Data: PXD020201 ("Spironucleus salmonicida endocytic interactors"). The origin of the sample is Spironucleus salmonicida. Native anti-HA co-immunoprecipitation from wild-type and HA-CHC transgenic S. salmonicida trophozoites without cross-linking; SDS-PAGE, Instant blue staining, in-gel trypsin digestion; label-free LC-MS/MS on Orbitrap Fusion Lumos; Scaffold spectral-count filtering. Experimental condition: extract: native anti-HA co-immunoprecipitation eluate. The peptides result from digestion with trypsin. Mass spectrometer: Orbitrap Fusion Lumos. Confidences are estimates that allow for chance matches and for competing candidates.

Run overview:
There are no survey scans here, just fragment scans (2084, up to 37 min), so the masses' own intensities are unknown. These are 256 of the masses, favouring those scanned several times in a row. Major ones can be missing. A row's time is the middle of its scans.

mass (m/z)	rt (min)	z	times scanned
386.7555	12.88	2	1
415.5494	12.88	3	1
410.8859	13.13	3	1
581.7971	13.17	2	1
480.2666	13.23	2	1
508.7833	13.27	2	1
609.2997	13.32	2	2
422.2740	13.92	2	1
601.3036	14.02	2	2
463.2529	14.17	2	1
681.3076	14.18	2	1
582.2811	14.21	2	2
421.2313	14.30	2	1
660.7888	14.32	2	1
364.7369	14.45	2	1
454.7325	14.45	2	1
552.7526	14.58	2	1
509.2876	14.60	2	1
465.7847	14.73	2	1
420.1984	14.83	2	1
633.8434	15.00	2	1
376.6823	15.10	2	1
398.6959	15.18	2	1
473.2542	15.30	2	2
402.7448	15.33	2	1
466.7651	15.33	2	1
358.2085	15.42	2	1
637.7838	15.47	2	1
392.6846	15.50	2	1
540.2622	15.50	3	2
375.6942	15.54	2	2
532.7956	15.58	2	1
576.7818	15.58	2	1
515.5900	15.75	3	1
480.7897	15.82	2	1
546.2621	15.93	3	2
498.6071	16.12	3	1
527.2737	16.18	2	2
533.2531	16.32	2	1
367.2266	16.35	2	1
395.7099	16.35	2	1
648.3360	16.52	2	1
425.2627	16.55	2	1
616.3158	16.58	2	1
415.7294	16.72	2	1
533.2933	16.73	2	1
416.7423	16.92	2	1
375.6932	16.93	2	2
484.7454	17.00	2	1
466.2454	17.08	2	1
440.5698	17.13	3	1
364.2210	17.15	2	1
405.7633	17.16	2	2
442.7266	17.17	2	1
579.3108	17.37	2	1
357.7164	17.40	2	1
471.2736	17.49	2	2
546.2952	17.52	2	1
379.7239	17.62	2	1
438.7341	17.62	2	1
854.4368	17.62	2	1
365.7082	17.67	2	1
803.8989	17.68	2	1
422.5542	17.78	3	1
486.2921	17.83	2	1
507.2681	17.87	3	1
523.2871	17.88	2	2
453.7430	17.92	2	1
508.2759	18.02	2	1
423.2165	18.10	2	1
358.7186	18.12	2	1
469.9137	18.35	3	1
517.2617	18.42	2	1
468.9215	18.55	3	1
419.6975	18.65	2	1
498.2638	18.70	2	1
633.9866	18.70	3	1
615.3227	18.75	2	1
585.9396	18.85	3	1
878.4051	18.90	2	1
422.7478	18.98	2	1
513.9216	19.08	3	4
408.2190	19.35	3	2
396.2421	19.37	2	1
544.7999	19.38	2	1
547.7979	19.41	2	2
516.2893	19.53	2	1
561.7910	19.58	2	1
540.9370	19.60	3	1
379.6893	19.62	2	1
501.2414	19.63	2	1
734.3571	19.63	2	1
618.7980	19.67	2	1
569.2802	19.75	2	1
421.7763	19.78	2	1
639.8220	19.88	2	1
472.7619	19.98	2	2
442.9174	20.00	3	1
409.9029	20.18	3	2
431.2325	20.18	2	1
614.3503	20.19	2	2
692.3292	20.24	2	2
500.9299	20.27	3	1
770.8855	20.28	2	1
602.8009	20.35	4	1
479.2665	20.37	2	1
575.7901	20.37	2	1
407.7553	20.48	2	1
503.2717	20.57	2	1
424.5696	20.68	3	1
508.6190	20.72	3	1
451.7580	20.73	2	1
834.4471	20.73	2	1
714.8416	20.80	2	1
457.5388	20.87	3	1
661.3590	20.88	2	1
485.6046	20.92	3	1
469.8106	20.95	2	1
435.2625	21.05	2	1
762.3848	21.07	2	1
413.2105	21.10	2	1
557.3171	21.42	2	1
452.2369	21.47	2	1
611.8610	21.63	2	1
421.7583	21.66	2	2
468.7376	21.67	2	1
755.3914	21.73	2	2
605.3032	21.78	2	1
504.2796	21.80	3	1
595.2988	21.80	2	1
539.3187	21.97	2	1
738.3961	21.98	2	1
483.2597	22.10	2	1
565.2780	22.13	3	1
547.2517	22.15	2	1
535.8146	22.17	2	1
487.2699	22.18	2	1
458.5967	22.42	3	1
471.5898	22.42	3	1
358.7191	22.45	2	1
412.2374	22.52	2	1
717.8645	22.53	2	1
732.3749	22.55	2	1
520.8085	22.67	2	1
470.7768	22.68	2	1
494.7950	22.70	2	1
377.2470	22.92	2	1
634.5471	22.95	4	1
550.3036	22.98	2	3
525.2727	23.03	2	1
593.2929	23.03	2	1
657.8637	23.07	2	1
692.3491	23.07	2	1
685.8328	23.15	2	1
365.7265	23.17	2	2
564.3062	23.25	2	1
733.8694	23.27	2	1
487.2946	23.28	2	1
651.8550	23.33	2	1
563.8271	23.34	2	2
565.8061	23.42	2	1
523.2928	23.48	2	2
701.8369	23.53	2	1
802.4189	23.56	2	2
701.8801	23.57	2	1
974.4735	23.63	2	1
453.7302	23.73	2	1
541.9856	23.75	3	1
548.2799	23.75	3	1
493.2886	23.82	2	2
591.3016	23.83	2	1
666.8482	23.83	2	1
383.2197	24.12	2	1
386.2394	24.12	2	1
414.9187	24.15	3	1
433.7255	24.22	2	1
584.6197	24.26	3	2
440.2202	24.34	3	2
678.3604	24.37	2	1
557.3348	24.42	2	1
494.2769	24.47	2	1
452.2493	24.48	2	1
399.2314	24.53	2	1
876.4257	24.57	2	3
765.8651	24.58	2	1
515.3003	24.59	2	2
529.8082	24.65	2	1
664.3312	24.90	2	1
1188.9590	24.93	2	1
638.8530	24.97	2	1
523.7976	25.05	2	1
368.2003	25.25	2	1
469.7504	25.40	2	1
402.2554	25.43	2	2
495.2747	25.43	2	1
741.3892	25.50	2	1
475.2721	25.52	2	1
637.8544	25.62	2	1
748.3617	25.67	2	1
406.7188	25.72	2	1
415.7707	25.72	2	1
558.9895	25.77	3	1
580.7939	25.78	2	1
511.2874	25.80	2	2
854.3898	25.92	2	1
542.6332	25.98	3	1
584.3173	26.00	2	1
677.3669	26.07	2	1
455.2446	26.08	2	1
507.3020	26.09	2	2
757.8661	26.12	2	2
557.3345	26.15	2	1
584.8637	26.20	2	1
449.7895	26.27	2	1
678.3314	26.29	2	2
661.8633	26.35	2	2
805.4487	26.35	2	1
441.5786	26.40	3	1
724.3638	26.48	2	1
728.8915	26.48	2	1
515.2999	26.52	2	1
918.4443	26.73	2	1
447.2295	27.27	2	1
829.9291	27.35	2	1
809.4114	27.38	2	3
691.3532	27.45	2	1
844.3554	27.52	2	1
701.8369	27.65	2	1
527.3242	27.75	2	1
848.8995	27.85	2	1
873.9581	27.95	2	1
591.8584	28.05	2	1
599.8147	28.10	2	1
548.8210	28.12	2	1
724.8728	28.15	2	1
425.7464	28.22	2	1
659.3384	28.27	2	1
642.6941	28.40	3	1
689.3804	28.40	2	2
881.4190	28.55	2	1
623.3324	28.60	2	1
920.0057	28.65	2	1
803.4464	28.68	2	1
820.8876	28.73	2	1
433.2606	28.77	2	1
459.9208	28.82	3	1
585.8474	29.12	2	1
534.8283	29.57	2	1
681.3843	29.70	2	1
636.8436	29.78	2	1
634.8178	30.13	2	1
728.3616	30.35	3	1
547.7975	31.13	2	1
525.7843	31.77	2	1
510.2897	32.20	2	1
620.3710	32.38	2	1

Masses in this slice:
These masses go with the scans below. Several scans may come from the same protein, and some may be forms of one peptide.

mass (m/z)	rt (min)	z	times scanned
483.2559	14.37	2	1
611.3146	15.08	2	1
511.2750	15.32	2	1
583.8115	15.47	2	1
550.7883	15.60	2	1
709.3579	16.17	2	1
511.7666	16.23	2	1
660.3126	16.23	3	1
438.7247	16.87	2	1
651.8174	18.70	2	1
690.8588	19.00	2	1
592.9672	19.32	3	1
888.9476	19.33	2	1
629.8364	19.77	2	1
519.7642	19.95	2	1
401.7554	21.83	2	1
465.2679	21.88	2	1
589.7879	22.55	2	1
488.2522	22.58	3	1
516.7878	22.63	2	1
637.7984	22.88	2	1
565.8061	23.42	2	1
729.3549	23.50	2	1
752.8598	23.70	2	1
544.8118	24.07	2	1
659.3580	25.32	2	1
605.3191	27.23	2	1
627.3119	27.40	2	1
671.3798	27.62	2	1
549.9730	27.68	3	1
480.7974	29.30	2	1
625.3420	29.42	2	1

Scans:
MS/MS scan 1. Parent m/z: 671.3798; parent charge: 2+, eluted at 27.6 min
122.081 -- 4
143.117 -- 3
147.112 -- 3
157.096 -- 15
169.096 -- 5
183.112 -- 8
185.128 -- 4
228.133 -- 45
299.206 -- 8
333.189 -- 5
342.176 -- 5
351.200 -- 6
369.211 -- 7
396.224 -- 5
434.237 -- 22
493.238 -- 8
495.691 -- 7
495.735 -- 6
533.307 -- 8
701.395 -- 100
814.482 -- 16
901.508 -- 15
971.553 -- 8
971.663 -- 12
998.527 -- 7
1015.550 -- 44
Peptide matches:
  VGAVNSIPAVTWK: secure, 99%
From: A-type flavoprotein 2 (SS50377_10814, K7REL8)
Peak annotations:
147.112 y(1)
157.096 b(2)
169.096 PA internal
228.133 b(3)
333.189 y(2)
342.176 GAVN internal
351.200 y(6) 2+
369.211 SIPA internal
434.237 y(3)
533.307 y(4)
701.395 y(6)
814.482 y(7)
901.508 y(8)
998.527 y(9)-NH3
1015.550 y(9)

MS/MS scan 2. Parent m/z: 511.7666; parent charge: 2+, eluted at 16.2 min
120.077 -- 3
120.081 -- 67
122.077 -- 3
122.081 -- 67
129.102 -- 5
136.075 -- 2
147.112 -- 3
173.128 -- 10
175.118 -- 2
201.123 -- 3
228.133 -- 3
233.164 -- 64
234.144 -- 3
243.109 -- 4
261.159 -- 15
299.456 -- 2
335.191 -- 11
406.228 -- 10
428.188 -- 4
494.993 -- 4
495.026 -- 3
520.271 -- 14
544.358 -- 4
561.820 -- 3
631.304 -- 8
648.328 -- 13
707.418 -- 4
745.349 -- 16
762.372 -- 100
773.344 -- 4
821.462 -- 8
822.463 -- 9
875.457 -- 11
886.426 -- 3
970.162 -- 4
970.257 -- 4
Peptide matches:
  FLNQNATSK: secure, 99%
From: Uncharacterized protein (SS50377_14657, V6LLB0)
Peak annotations:
120.081 immonium F
129.102 y(1)-H2O
147.112 y(1)
228.133 LN internal
233.164 a(2)
234.144 y(2)
243.109 NQ internal
261.159 b(2)
335.191 y(3)
406.228 y(4)
428.188 NQNA internal
520.271 y(5)
631.304 y(6)-NH3
648.328 y(6)
745.349 y(7)-NH3
762.372 y(7)
875.457 y(8)

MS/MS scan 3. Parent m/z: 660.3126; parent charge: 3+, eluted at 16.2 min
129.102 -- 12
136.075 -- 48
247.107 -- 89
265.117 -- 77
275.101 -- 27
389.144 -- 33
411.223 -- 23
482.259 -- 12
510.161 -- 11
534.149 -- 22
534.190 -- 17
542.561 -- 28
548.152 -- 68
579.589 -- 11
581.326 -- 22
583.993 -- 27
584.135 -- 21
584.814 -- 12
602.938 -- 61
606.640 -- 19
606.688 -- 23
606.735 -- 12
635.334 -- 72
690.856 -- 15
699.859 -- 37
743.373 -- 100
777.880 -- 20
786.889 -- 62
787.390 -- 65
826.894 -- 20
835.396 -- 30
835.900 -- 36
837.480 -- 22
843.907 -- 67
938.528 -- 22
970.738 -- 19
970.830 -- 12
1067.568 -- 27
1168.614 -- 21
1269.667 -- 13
Peptide matches:
  EYNSSETTETKQVATYK: secure, 99%
From: Uncharacterized protein (SS50377_12436, V6LS96)
Peak annotations:
129.102 y(1)-H2O
136.075 immonium Y
265.117 a(2)
275.101 b(2)-H2O
389.144 b(3)-H2O
411.223 y(3)
482.259 y(4)
581.326 y(5)
584.814 y(10) 2+
635.334 y(11) 2+
690.856 y(12)-H2O 2+
699.859 y(12) 2+
743.373 y(13) 2+
777.880 y(14)-H2O 2+
786.889 y(14) 2+
787.390 y(14) 2+ isotope
837.480 y(7)
843.907 y(15) 2+
938.528 y(8)
1067.568 y(9)
1168.614 y(10)
1269.667 y(11)

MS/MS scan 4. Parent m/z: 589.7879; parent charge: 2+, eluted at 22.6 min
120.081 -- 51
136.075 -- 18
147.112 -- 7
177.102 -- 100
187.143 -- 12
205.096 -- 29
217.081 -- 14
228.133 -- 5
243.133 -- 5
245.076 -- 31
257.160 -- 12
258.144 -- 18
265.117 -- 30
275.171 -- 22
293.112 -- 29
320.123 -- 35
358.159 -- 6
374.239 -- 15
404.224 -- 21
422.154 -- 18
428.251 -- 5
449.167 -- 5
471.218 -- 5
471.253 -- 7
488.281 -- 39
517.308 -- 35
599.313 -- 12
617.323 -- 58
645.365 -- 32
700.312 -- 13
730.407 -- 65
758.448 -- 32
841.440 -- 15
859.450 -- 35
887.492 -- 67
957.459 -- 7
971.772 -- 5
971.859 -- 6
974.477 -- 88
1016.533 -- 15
Peptide matches:
  GFDELENVQK: secure, 99%
From: Uncharacterized protein (SS50377_14922, V6LM99)
Peak annotations:
120.081 immonium F
147.112 y(1)
177.102 a(2)
205.096 b(2)
217.081 DE-CO internal
228.133 VQ internal
243.133 EL internal
245.076 DE internal
257.160 y(2)-H2O
258.144 y(2)-NH3
275.171 y(2)
320.123 b(3)
358.159 DEL internal
374.239 y(3)
449.167 b(4)
471.218 ENVQ internal
471.253 y(4)-NH3
488.281 y(4)
599.313 y(5)-H2O
617.323 y(5)
730.407 y(6)
841.440 y(7)-H2O
859.450 y(7)
974.477 y(8)

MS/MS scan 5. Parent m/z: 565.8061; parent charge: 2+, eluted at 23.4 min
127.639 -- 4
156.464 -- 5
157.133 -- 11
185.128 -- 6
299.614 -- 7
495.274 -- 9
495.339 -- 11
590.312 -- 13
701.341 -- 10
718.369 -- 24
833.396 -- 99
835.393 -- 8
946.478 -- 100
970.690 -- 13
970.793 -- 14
Peptide matches:
  AIIDQLENSK: probable, 90%
From: Uncharacterized protein (SS50377_12436, V6LS96)
Peak annotations:
157.133 a(2)
185.128 b(2)
590.312 y(5)
701.341 y(6)-NH3
718.369 y(6)
833.396 y(7)
946.478 y(8)

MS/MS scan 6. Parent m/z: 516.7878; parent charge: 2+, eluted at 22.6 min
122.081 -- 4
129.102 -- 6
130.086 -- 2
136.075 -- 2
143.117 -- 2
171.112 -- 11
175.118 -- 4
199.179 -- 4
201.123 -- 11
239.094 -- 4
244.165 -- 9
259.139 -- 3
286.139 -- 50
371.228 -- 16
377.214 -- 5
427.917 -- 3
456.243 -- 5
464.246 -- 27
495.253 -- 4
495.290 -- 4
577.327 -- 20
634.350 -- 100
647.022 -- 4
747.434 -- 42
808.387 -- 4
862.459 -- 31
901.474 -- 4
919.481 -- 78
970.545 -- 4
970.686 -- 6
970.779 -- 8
Peptide matches:
  IGDLGLSTTR: secure, 99%
From: Kinase, WNK (SS50377_13025, V6M129)
Peak annotations:
143.117 a(2)
171.112 b(2)
175.118 y(1)
201.123 LS internal
259.139 y(2)-NH3
286.139 b(3)
371.228 LGLS internal
377.214 y(3)
456.243 b(5)
464.246 y(4)
577.327 y(5)
634.350 y(6)
747.434 y(7)
862.459 y(8)
901.474 y(9)-H2O
919.481 y(9)

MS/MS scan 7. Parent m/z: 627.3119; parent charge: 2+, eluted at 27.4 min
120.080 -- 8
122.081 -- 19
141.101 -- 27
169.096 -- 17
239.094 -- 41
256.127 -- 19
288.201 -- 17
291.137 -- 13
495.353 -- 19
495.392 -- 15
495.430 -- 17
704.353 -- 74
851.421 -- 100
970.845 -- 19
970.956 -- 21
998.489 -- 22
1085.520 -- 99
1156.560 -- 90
Peptide matches:
  PASFFGETEIR: secure, 99%
From: Homing endonuclease (SS50377_10548, V6LXG4)
Peak annotations:
120.080 immonium F
141.101 a(2)
169.096 b(2)
256.127 b(3)
288.201 y(2)
704.353 y(6)
851.421 y(7)
998.489 y(8)
1085.520 y(9)
1156.560 y(10)

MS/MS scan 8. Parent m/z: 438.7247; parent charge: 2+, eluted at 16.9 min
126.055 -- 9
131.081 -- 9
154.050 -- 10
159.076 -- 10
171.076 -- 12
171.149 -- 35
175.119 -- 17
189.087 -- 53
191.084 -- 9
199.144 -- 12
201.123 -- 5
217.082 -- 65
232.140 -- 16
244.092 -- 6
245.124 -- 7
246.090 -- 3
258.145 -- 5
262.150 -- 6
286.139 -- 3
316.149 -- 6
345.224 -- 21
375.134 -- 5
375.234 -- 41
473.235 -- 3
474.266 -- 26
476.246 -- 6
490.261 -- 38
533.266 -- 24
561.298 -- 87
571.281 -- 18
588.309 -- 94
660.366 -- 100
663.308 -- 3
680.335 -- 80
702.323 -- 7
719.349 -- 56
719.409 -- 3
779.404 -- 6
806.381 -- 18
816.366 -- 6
Peptide matches:
  SEVADLSR: secure, 99%
From: Homing endonuclease (SS50377_10548, V6LXG4)
Peak annotations:
175.119 y(1)
189.087 a(2)
201.123 LS internal
217.082 b(2)
245.124 y(2)-NH3
262.150 y(2)
286.139 VAD internal
316.149 b(3)
375.234 y(3)
473.235 y(4)-NH3
490.261 y(4)
561.298 y(5)
660.366 y(6)
702.323 b(7)

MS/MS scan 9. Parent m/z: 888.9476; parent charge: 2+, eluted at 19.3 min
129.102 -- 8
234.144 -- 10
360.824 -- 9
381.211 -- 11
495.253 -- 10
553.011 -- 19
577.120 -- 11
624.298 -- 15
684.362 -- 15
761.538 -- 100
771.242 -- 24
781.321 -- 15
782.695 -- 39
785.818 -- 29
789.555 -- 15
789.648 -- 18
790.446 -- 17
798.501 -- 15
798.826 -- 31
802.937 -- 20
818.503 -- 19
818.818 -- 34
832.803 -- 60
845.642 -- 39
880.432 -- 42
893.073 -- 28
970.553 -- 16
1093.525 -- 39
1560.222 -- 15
Peptide matches:
  LKDNNVQNVQNEFSK: probable, 90%
From: Uncharacterized protein (SS50377_12436, V6LS96)
Peak annotations:
129.102 y(1)-H2O
234.144 y(2)
381.211 y(3)
624.298 y(5)
684.362 b(6)
880.432 p-NH3 2+
1093.525 y(9)

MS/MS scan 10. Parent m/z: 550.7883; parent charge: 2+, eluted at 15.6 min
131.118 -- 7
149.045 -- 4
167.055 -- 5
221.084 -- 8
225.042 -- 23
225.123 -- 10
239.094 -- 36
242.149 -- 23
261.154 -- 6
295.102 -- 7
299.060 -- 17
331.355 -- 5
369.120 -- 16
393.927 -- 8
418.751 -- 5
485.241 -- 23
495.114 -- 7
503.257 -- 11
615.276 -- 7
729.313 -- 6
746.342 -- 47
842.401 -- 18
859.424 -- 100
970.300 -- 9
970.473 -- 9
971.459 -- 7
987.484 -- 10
Peptide matches:
  IQLNENQNK: secure, 99%
From: Uncharacterized protein (SS50377_14922, V6LM99)
Peak annotations:
225.123 b(2)-NH3
242.149 b(2)
261.154 y(2)
485.241 y(8)-H2O 2+
503.257 y(4)
615.276 y(5)-NH3
729.313 y(6)-NH3
746.342 y(6)
842.401 y(7)-NH3
859.424 y(7)
987.484 y(8)

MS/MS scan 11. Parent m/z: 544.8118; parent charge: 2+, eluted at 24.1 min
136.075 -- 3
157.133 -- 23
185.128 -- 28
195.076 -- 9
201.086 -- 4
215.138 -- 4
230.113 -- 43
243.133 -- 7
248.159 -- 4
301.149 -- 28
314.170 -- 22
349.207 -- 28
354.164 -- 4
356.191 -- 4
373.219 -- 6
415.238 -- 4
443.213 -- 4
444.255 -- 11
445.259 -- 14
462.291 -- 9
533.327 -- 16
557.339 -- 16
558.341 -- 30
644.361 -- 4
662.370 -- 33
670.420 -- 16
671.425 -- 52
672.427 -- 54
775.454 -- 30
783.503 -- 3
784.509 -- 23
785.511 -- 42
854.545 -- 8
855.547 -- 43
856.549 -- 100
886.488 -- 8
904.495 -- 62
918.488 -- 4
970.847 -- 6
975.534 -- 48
Peptide matches:
  IAELEAITTK: secure, 99%
From: Uncharacterized protein (SS50377_12436, V6LS96)
Peak annotations:
157.133 a(2)
185.128 b(2)
248.159 y(2)
314.170 b(3)
349.207 y(3)
443.213 AELE internal
462.291 y(4)
533.327 y(5)
644.361 y(6)-H2O
662.370 y(6)
775.454 y(7)
886.488 y(8)-H2O
904.495 y(8)
975.534 y(9)

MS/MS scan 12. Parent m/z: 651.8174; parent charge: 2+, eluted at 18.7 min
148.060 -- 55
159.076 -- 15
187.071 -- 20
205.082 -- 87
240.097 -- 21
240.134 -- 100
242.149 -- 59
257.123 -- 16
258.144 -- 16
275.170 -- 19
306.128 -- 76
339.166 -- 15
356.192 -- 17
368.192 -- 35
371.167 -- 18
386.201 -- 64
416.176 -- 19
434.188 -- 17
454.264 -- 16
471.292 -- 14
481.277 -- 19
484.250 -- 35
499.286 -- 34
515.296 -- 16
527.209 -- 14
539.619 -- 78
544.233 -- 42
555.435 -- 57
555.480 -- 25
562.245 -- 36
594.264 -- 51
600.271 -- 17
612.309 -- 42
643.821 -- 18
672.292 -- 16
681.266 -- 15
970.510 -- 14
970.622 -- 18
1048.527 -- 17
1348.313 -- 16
Peptide matches:
  GSIQLNQQQTGE: secure, 99%
From: non-specific serine/threonine protein kinase (SS50377_11573, V6LX00)
Peak annotations:
148.060 y(1)
159.076 TG internal
187.071 y(2)-H2O
205.082 y(2)
240.134 b(3)-H2O
242.149 IQ internal
257.123 QQ internal
258.144 b(3)
306.128 y(3)
356.192 QLN internal
368.192 b(4)-H2O
371.167 NQQ internal
386.201 b(4)
416.176 y(4)-H2O
434.188 y(4)
471.292 a(5)
481.277 b(5)-H2O
484.250 QLNQ internal
499.286 b(5)
544.233 y(5)-H2O
562.245 y(5)
672.292 y(6)-H2O

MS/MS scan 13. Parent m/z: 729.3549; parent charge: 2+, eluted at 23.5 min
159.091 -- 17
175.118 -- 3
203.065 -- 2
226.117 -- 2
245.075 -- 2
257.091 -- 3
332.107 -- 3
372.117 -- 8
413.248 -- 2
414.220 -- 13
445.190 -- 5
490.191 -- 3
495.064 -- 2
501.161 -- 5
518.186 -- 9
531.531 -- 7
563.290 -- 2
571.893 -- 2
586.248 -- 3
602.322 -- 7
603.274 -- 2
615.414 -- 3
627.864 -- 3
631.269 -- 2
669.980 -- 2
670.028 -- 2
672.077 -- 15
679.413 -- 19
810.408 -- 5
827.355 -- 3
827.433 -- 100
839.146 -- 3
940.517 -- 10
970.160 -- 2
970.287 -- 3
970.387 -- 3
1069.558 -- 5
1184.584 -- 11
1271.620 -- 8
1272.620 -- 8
Peptide matches:
  WSDELPQGQIER: secure, 99%
From: A-type flavoprotein 2 (SS50377_10814, K7REL8)
Peak annotations:
159.091 immonium W
175.118 y(1)
203.065 SD internal
226.117 PQ internal
245.075 DE internal
332.107 SDE internal
414.220 y(7) 2+
445.190 SDEL internal
490.191 a(4)
518.186 b(4)
602.322 y(5)
603.274 a(5)
631.269 b(5)
810.408 y(7)-NH3
827.433 y(7)
940.517 y(8)
1069.558 y(9)
1184.584 y(10)
1271.620 y(11)
1272.620 y(11) isotope

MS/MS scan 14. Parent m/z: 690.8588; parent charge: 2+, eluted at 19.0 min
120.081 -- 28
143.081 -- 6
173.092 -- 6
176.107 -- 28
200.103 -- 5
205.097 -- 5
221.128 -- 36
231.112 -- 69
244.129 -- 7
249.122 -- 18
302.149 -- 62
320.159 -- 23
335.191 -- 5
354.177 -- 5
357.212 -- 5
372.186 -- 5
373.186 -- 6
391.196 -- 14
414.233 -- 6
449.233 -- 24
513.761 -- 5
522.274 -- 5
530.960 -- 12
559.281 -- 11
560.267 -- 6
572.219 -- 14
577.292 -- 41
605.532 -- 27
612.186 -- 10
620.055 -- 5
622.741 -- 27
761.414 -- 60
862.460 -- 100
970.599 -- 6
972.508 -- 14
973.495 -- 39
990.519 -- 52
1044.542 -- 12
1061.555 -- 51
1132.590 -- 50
Peptide matches:
  FTAAQTAIQNSTK: secure, 99%
From: Homing endonuclease (SS50377_10548, V6LXG4)
Peak annotations:
120.081 immonium F
143.081 AA internal
173.092 TA internal
200.103 AQ internal
221.128 a(2)
231.112 b(2)-H2O
244.129 TAA internal
249.122 b(2)
302.149 b(3)-H2O
320.159 b(3)
335.191 y(3)
372.186 TAAQ internal
373.186 b(4)-H2O
391.196 b(4)
414.233 QTAI internal
449.233 y(4)
522.274 y(10)-H2O 2+
559.281 y(5)-H2O
560.267 y(5)-NH3
577.292 y(5)
761.414 y(7)
862.460 y(8)
972.508 y(9)-H2O
973.495 y(9)-NH3
990.519 y(9)
1061.555 y(10)
1132.590 y(11)

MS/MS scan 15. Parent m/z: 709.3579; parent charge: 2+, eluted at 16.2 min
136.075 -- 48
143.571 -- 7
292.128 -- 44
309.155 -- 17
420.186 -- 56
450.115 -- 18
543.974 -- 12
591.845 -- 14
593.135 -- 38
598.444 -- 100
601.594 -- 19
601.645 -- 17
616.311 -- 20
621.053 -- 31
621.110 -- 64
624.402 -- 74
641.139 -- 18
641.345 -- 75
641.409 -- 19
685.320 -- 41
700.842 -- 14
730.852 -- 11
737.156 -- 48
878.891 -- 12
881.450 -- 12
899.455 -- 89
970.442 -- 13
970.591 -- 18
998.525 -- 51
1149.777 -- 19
Peptide matches:
  AGYQVGTTHDIQK: probable, 90%
From: mRNA guanylyltransferase (SS50377_13928, V6LYP7)
Peak annotations:
136.075 immonium Y
292.128 b(3)
420.186 b(4)
700.842 p-NH3 2+
881.450 y(8)-H2O
899.455 y(8)
998.525 y(9)

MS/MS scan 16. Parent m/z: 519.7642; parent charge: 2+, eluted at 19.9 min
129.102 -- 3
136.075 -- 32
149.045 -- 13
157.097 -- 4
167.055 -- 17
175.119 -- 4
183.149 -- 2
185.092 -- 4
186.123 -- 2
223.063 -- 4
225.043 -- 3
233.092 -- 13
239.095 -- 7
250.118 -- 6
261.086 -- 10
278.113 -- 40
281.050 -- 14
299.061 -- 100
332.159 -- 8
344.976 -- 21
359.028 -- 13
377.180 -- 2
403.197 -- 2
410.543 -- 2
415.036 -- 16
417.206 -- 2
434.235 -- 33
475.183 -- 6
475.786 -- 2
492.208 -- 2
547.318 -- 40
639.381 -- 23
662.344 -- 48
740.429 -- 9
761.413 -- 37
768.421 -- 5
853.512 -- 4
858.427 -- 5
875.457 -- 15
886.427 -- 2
Peptide matches:
  YNVDIGTTR: secure, 99%
From: non-specific serine/threonine protein kinase (SS50377_11573, V6LX00)
Peak annotations:
136.075 immonium Y
175.119 y(1)
250.118 a(2)
261.086 b(2)-NH3
278.113 b(2)
377.180 b(3)
417.206 y(4)-NH3
434.235 y(4)
475.183 b(4)-NH3
492.208 b(4)
547.318 y(5)
662.344 y(6)
761.413 y(7)
858.427 y(8)-NH3
875.457 y(8)

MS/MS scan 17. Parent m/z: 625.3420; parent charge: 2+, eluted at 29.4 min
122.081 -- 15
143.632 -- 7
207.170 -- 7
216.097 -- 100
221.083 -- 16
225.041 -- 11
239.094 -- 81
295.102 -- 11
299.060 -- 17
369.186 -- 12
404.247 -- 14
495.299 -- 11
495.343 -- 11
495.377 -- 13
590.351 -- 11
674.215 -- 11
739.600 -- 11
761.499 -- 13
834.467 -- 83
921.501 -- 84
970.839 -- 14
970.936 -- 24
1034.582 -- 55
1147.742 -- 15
Peptide matches:
  SQLSPFSVISGK: probable, 90%
From: Cathepsin L (SS50377_15204, V6LJX5)
Peak annotations:
216.097 b(2)
404.247 y(4)
590.351 y(6)
834.467 y(8)
921.501 y(9)
1034.582 y(10)

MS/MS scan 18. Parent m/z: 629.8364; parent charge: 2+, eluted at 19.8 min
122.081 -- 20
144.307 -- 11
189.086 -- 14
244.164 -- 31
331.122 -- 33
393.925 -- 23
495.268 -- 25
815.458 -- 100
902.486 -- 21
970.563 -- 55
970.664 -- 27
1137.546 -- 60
Peptide matches:
  TDNLTTQQLPK: probable, 90%
From: Uncharacterized protein (SS50377_14657, V6LLB0)
Peak annotations:
189.086 a(2)
244.164 y(2)
331.122 b(3)
815.458 y(7)

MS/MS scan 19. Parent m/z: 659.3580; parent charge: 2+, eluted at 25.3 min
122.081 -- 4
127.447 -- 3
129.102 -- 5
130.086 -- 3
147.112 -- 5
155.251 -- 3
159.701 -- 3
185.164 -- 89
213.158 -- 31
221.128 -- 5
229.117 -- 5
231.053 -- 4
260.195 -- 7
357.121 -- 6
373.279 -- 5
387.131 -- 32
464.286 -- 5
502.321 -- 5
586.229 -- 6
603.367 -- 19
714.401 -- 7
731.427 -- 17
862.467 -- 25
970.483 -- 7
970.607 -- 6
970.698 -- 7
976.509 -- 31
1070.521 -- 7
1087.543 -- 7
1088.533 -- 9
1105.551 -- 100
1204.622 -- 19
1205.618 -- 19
Peptide matches:
  IVENMQTELLK: secure, 99%
From: Uncharacterized protein (SS50377_12436, V6LS96)
Peak annotations:
129.102 y(1)-H2O
130.086 y(1)-NH3
147.112 y(1)
185.164 a(2)
213.158 b(2)
229.117 VE internal
260.195 y(2)
373.279 y(3)
502.321 y(4)
603.367 y(5)
714.401 y(6)-NH3
731.427 y(6)
862.467 y(7)
976.509 y(8)
1087.543 y(9)-H2O
1088.533 y(9)-NH3
1105.551 y(9)
1204.622 y(10)
1205.618 y(10) isotope

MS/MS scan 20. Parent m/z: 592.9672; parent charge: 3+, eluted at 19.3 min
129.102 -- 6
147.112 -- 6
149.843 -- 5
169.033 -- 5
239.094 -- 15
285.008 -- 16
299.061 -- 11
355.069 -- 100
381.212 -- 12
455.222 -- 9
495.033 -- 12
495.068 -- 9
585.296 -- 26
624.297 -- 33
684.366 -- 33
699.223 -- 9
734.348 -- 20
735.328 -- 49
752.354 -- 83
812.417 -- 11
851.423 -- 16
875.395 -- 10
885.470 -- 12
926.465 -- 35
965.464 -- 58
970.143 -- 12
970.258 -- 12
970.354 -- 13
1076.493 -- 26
The same neutral mass as scan 9, at another charge and at about the same time. Shared peaks include scan 9's b(6), y(3) and y(5).
Peptide matches:
  LKDNNVQNVQNEFSK: secure, 99%
From: Uncharacterized protein (SS50377_12436, V6LS96)
Peak annotations:
129.102 y(1)-H2O
147.112 y(1)
381.212 y(3)
455.222 b(8)-NH3 2+
585.296 b(5)
624.297 y(5)
684.366 b(6)
734.348 y(6)-H2O
735.328 y(6)-NH3
752.354 y(6)
812.417 b(7)
851.423 y(7)
926.465 b(8)
965.464 y(8)
1076.493 y(9)-NH3

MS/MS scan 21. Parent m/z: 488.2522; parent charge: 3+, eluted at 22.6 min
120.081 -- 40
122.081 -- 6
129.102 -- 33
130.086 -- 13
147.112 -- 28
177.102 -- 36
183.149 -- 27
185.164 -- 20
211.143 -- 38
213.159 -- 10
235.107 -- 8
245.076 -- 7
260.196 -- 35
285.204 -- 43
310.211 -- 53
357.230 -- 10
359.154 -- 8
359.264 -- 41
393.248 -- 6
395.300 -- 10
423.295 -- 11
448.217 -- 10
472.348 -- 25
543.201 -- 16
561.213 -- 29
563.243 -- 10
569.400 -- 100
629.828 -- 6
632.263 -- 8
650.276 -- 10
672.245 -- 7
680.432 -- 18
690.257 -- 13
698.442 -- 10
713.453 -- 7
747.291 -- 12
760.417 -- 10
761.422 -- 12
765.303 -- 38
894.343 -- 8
Peptide matches:
  GFKDDSDEPIVIK: secure, 99%
From: non-specific serine/threonine protein kinase (SS50377_11573, V6LX00)
Peak annotations:
120.081 immonium F
129.102 y(1)-H2O
130.086 y(1)-NH3
147.112 y(1)
177.102 a(2)
183.149 PI-CO internal
185.164 IV-CO internal
211.143 PI internal
213.159 IV internal
245.076 DE internal
260.196 y(2)
285.204 y(5) 2+
310.211 PIV internal
359.154 KDD internal
359.264 y(3)
423.295 PIVI internal
448.217 b(4)
472.348 y(4)
563.243 b(5)
569.400 y(5)
629.828 y(11) 2+
632.263 b(6)-H2O
650.276 b(6)
680.432 y(6)-H2O
698.442 y(6)
747.291 b(7)-H2O
765.303 b(7)
894.343 b(8)

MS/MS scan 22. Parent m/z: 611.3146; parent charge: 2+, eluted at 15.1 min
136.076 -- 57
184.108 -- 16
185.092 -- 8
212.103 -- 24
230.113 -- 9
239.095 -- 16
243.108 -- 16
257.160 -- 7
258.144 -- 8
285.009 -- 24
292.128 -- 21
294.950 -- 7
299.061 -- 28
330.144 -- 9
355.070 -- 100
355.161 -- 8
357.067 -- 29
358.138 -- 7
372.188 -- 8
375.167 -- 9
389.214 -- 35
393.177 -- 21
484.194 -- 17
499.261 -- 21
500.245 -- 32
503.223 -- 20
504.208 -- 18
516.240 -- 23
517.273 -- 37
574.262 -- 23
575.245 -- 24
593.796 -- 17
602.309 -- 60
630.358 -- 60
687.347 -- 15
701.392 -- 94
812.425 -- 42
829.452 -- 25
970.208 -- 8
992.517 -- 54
Peptide matches:
  QTYQAIQNQK: secure, 99%
From: Uncharacterized protein (SS50377_14922, V6LM99)
Peak annotations:
136.076 immonium Y
212.103 b(2)-H2O
230.113 b(2)
243.108 QN internal
257.160 y(2)-H2O
258.144 y(2)-NH3
292.128 YQ internal
372.188 y(3)-NH3
375.167 b(3)-H2O
389.214 y(3)
393.177 b(3)
499.261 y(4)-H2O
500.245 y(4)-NH3
503.223 b(4)-H2O
504.208 b(4)-NH3
517.273 y(4)
574.262 b(5)-H2O
575.245 b(5)-NH3
602.309 p-H2O 2+
630.358 y(5)
687.347 b(6)-H2O
701.392 y(6)
812.425 y(7)-NH3
829.452 y(7)
992.517 y(8)

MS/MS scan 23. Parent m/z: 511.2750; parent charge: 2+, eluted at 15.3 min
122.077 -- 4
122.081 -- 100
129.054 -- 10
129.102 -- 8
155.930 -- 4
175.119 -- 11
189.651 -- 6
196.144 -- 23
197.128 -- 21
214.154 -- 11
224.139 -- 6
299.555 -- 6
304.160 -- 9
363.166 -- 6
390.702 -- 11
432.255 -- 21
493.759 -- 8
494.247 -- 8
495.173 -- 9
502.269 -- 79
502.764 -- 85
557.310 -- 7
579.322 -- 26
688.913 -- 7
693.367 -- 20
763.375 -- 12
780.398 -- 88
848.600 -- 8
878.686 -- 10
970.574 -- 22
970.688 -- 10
Peptide matches:
  QLSNFKER: secure, 99%
From: non-specific serine/threonine protein kinase (SS50377_11573, V6LX00)
Peak annotations:
175.119 y(1)
214.154 a(2)
224.139 b(2)-H2O
304.160 y(2)
390.702 y(6) 2+
432.255 y(3)
502.269 p-H2O 2+
502.764 p-NH3 2+
579.322 y(4)
693.367 y(5)
763.375 y(6)-NH3
780.398 y(6)

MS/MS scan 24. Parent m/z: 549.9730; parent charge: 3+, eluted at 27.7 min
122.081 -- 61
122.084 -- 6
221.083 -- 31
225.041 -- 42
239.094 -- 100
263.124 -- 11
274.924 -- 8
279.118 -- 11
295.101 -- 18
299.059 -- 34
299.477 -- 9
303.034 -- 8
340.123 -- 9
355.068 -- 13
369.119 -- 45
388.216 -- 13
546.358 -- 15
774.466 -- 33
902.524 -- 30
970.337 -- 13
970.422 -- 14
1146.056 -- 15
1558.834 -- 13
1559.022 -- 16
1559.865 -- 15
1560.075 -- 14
Peptide matches:
  QNNYLLQDITLGKK: uncertain, 60%
From: Uncharacterized protein (SS50377_12436, V6LS96), if the peptide is right
Peak annotations:
340.123 b(3)-NH3
546.358 y(5)
774.466 y(7)
902.524 y(8)

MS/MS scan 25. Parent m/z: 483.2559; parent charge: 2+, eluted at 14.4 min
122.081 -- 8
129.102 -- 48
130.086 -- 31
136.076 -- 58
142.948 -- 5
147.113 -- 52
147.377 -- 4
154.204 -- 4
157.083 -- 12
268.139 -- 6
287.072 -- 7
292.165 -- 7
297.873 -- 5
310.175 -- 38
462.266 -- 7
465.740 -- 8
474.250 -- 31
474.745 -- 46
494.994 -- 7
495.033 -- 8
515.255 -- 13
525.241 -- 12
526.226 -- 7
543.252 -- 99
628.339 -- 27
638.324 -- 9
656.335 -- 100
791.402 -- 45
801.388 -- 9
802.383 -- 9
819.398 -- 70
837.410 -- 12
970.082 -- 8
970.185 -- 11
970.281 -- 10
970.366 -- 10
Peptide matches:
  QREELYK: uncertain, 55%
From: DEAD-box helicase (SS50377_14210, V6LXV3), if the peptide is right
Peak annotations:
129.102 y(1)-H2O
130.086 y(1)-NH3
136.076 immonium Y
147.113 y(1)
268.139 b(2)-NH3
292.165 y(2)-H2O
310.175 y(2)
474.250 p-H2O 2+
474.745 p-NH3 2+
515.255 a(4)
525.241 b(4)-H2O
526.226 b(4)-NH3
543.252 b(4)
628.339 a(5)
638.324 b(5)-H2O
656.335 b(5)
791.402 a(6)
801.388 b(6)-H2O
819.398 b(6)

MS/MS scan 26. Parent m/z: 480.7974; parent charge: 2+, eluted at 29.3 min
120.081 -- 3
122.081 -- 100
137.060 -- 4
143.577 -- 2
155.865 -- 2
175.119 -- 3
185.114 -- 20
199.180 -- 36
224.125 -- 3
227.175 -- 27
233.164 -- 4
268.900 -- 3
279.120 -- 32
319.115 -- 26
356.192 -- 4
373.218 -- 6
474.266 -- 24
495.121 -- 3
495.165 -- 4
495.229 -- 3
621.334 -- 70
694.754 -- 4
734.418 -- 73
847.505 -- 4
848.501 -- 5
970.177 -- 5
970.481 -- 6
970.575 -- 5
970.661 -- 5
Peptide matches:
  LLIFTPTR: secure, 99%
From: Uncharacterized protein (SS50377_13646, V6LP08)
Peak annotations:
120.081 immonium F
175.119 y(1)
199.180 a(2)
227.175 b(2)
356.192 y(3)-NH3
373.218 y(3)
474.266 y(4)
621.334 y(5)
734.418 y(6)
847.505 y(7)

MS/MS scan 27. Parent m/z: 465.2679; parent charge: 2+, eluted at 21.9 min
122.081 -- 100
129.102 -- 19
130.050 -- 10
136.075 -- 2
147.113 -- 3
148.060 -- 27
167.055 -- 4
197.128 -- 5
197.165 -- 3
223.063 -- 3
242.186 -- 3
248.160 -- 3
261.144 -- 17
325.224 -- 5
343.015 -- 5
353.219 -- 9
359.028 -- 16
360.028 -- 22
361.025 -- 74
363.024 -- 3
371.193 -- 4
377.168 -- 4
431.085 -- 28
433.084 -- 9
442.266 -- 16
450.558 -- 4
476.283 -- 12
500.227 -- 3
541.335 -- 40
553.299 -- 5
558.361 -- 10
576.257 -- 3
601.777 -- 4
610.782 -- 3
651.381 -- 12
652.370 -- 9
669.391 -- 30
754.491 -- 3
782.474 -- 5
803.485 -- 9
Peptide matches:
  KLEAVQIE: secure, 99%
From: Elongation factor Tu GTP binding and transmembrane domain-containing protein (SS50377_25118, A0A9P8LRG2)
Peak annotations:
130.050 y(1)-H2O
148.060 y(1)
242.186 b(2)
261.144 y(2)
353.219 b(3)-H2O
371.193 y(3)-H2O
442.266 b(4)
541.335 b(5)
651.381 b(6)-H2O
652.370 b(6)-NH3
669.391 b(6)
782.474 b(7)

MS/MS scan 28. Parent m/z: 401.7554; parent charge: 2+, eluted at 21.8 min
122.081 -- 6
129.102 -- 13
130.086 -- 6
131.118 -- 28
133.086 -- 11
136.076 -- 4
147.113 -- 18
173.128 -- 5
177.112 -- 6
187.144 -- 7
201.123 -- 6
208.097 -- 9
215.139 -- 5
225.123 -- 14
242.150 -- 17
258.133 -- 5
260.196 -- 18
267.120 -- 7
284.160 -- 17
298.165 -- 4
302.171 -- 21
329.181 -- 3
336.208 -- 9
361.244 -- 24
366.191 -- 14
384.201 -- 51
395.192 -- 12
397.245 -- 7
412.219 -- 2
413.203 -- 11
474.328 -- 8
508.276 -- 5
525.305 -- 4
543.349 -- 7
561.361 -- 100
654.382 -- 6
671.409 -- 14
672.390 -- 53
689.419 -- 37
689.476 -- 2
Peptide matches:
  LQSLTLK: secure, 99%
From: F-box/LRR-repeat protein 15/At3g58940/PEG3-like LRR domain-containing protein (SS50377_10993, V6LWE1)
Peak annotations:
129.102 y(1)-H2O
130.086 y(1)-NH3
147.113 y(1)
173.128 SL-CO internal
187.144 LT-CO internal
201.123 SL internal
215.139 LT internal
225.123 b(2)-NH3
242.150 b(2)
260.196 y(2)
284.160 SLT-H2O internal
302.171 SLT internal
329.181 b(3)
336.208 y(6)-H2O 2+
361.244 y(3)
474.328 y(4)
525.305 b(5)-H2O
543.349 y(5)-H2O
561.361 y(5)
671.409 y(6)-H2O
672.390 y(6)-NH3
689.419 y(6)

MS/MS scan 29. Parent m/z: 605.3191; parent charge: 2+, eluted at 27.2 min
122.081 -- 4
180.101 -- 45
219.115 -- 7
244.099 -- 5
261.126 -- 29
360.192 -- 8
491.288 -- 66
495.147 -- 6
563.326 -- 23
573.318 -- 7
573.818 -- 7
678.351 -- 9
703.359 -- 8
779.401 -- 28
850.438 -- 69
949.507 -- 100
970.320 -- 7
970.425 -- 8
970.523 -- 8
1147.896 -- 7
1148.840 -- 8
Peptide matches:
  IM(+15.99)VATDIFQR: secure, 99%
From: DEAD-box helicase (SS50377_14210, V6LXV3)
Peak annotations:
261.126 b(2)
360.192 b(3)
563.326 y(4)
573.318 p-CH4SO 2+
573.818 p-CH4SO 2+ isotope
678.351 y(5)
779.401 y(6)
850.438 y(7)
949.507 y(8)

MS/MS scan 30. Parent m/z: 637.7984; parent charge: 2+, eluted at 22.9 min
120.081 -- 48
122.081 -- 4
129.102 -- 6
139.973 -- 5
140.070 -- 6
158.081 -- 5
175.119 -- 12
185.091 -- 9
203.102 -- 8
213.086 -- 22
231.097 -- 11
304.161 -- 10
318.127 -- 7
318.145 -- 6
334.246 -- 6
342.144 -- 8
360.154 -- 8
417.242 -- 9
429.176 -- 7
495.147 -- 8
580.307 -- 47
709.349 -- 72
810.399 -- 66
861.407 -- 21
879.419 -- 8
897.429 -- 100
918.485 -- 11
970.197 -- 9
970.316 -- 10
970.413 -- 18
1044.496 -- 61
Peptide matches:
  ETFSTEYIER: secure, 99%
From: A-type flavoprotein 6 (SS50377_16583, V6LG61)
Peak annotations:
120.081 immonium F
175.119 y(1)
203.102 a(2)
213.086 b(2)-H2O
231.097 b(2)
304.161 y(2)
318.127 STE internal
360.154 b(3)-H2O
417.242 y(3)
580.307 y(4)
709.349 y(5)
810.399 y(6)
879.419 y(7)-H2O
897.429 y(7)
1044.496 y(8)

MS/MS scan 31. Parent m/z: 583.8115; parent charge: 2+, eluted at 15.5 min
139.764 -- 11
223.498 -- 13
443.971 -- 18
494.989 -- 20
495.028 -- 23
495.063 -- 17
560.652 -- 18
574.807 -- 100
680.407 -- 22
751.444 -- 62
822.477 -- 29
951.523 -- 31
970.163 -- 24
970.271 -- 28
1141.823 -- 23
Peptide matches:
  QSEAATYIKR: probable, 90%
From: Ribosomal protein L15 (SS50377_12440, V6M2H6)
Peak annotations:
574.807 p-H2O 2+
680.407 y(5)
751.444 y(6)
822.477 y(7)
951.523 y(8)

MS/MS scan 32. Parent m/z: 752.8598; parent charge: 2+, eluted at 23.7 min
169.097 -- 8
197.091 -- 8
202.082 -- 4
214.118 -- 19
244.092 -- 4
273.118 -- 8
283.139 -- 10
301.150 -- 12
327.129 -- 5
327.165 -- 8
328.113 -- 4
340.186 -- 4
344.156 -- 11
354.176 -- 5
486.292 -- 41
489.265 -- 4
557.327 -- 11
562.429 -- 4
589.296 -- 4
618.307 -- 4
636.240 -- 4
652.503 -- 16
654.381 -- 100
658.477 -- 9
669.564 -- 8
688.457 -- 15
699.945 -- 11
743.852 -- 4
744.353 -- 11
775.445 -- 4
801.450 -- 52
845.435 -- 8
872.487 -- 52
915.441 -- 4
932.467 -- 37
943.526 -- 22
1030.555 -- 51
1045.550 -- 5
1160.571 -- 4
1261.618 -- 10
Peptide matches:
  QDTDISNLENEVK: secure, 99%
From: Uncharacterized protein (SS50377_12436, V6LS96)
Peak annotations:
244.092 b(2)
327.129 b(3)-H2O
328.113 b(3)-NH3
489.265 y(4)
618.307 y(5)
743.852 p-H2O 2+
845.435 y(7)
915.441 y(8)-NH3
932.467 y(8)
1045.550 y(9)
1160.571 y(10)
1261.618 y(11)

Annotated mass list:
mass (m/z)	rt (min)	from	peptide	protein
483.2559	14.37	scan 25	QREELYK (uncertain)	DEAD-box helicase (V6LXV3), if the peptide is right
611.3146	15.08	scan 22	QTYQAIQNQK	Uncharacterized protein (V6LM99)
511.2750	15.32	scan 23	QLSNFKER	non-specific serine/threonine protein kinase (V6LX00)
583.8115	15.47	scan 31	QSEAATYIKR	Ribosomal protein L15 (V6M2H6)
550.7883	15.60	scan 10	IQLNENQNK	Uncharacterized protein (V6LM99)
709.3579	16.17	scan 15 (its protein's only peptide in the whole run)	AGYQVGTTHDIQK	mRNA guanylyltransferase (V6LYP7) (rests on one peptide)
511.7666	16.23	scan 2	FLNQNATSK	Uncharacterized protein (V6LLB0)
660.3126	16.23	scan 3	EYNSSETTETKQVATYK	Uncharacterized protein (V6LS96)
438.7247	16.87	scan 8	SEVADLSR	Homing endonuclease (V6LXG4)
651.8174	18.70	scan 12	GSIQLNQQQTGE	non-specific serine/threonine protein kinase (V6LX00)
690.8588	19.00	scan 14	FTAAQTAIQNSTK	Homing endonuclease (V6LXG4)
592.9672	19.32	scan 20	LKDNNVQNVQNEFSK	Uncharacterized protein (V6LS96)
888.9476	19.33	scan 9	LKDNNVQNVQNEFSK	Uncharacterized protein (V6LS96)
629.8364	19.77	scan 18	TDNLTTQQLPK	Uncharacterized protein (V6LLB0)
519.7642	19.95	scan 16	YNVDIGTTR	non-specific serine/threonine protein kinase (V6LX00)
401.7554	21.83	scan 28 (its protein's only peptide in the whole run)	LQSLTLK	F-box/LRR-repeat protein 15/At3g58940/PEG3-like LRR domain-containing protein (V6LWE1) (rests on one peptide)
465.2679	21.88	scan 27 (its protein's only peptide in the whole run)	KLEAVQIE	Elongation factor Tu GTP binding and transmembrane domain-containing protein (A0A9P8LRG2) (rests on one peptide)
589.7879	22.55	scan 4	GFDELENVQK	Uncharacterized protein (V6LM99)
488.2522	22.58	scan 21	GFKDDSDEPIVIK	non-specific serine/threonine protein kinase (V6LX00)
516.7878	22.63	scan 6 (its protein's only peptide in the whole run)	IGDLGLSTTR	Kinase, WNK (V6M129) (rests on one peptide)
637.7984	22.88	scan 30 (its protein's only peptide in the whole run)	ETFSTEYIER	A-type flavoprotein 6 (V6LG61) (rests on one peptide)
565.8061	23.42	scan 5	AIIDQLENSK	Uncharacterized protein (V6LS96)
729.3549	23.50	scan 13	WSDELPQGQIER	A-type flavoprotein 2 (K7REL8)
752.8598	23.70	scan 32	QDTDISNLENEVK	Uncharacterized protein (V6LS96)
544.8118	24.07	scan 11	IAELEAITTK	Uncharacterized protein (V6LS96)
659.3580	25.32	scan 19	IVENMQTELLK	Uncharacterized protein (V6LS96)
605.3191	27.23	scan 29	IM(+15.99)VATDIFQR	DEAD-box helicase (V6LXV3)
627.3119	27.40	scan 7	PASFFGETEIR	Homing endonuclease (V6LXG4)
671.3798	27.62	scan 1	VGAVNSIPAVTWK	A-type flavoprotein 2 (K7REL8)
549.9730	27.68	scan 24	QNNYLLQDITLGKK (uncertain)	Uncharacterized protein (V6LS96), if the peptide is right
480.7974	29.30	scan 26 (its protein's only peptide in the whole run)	LLIFTPTR	Uncharacterized protein (V6LP08) (rests on one peptide)
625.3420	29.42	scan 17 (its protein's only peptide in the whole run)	SQLSPFSVISGK	Cathepsin L (V6LJX5) (rests on one peptide)

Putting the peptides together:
- Scans 1 and 13: 2 peptides of A-type flavoprotein 2 (SS50377_10814, K7REL8). These scans cover residues 182-193 and 366-378 of its 406 residues.
- Scans 2 and 18: 2 peptides of Uncharacterized protein (SS50377_14657, V6LLB0). These scans cover residues 351-359 and 385-395 of its 1138 residues.
- Scans 3, 5, 9, 11, 19, 20 and 32: 6 peptides of Uncharacterized protein (SS50377_12436, V6LS96). These scans cover residues 99-108, 214-230, 236-248, 264-274, 306-320 and 417-426 of its 426 residues. Scan 24 may belong here too.
- Scans 4, 10 and 22: 3 peptides of Uncharacterized protein (SS50377_14922, V6LM99). These scans cover residues 45-53, 60-69 and 247-256 of its 343 residues.
- Scans 7, 8 and 14: 3 peptides of Homing endonuclease (SS50377_10548, V6LXG4). These scans cover residues 2-12, 171-183 and 337-344 of its 432 residues.
- Scans 12, 16, 21 and 23: 4 peptides of non-specific serine/threonine protein kinase (SS50377_11573, V6LX00). These scans cover residues 57-69, 262-270, 273-280 and 404-415 of its 415 residues.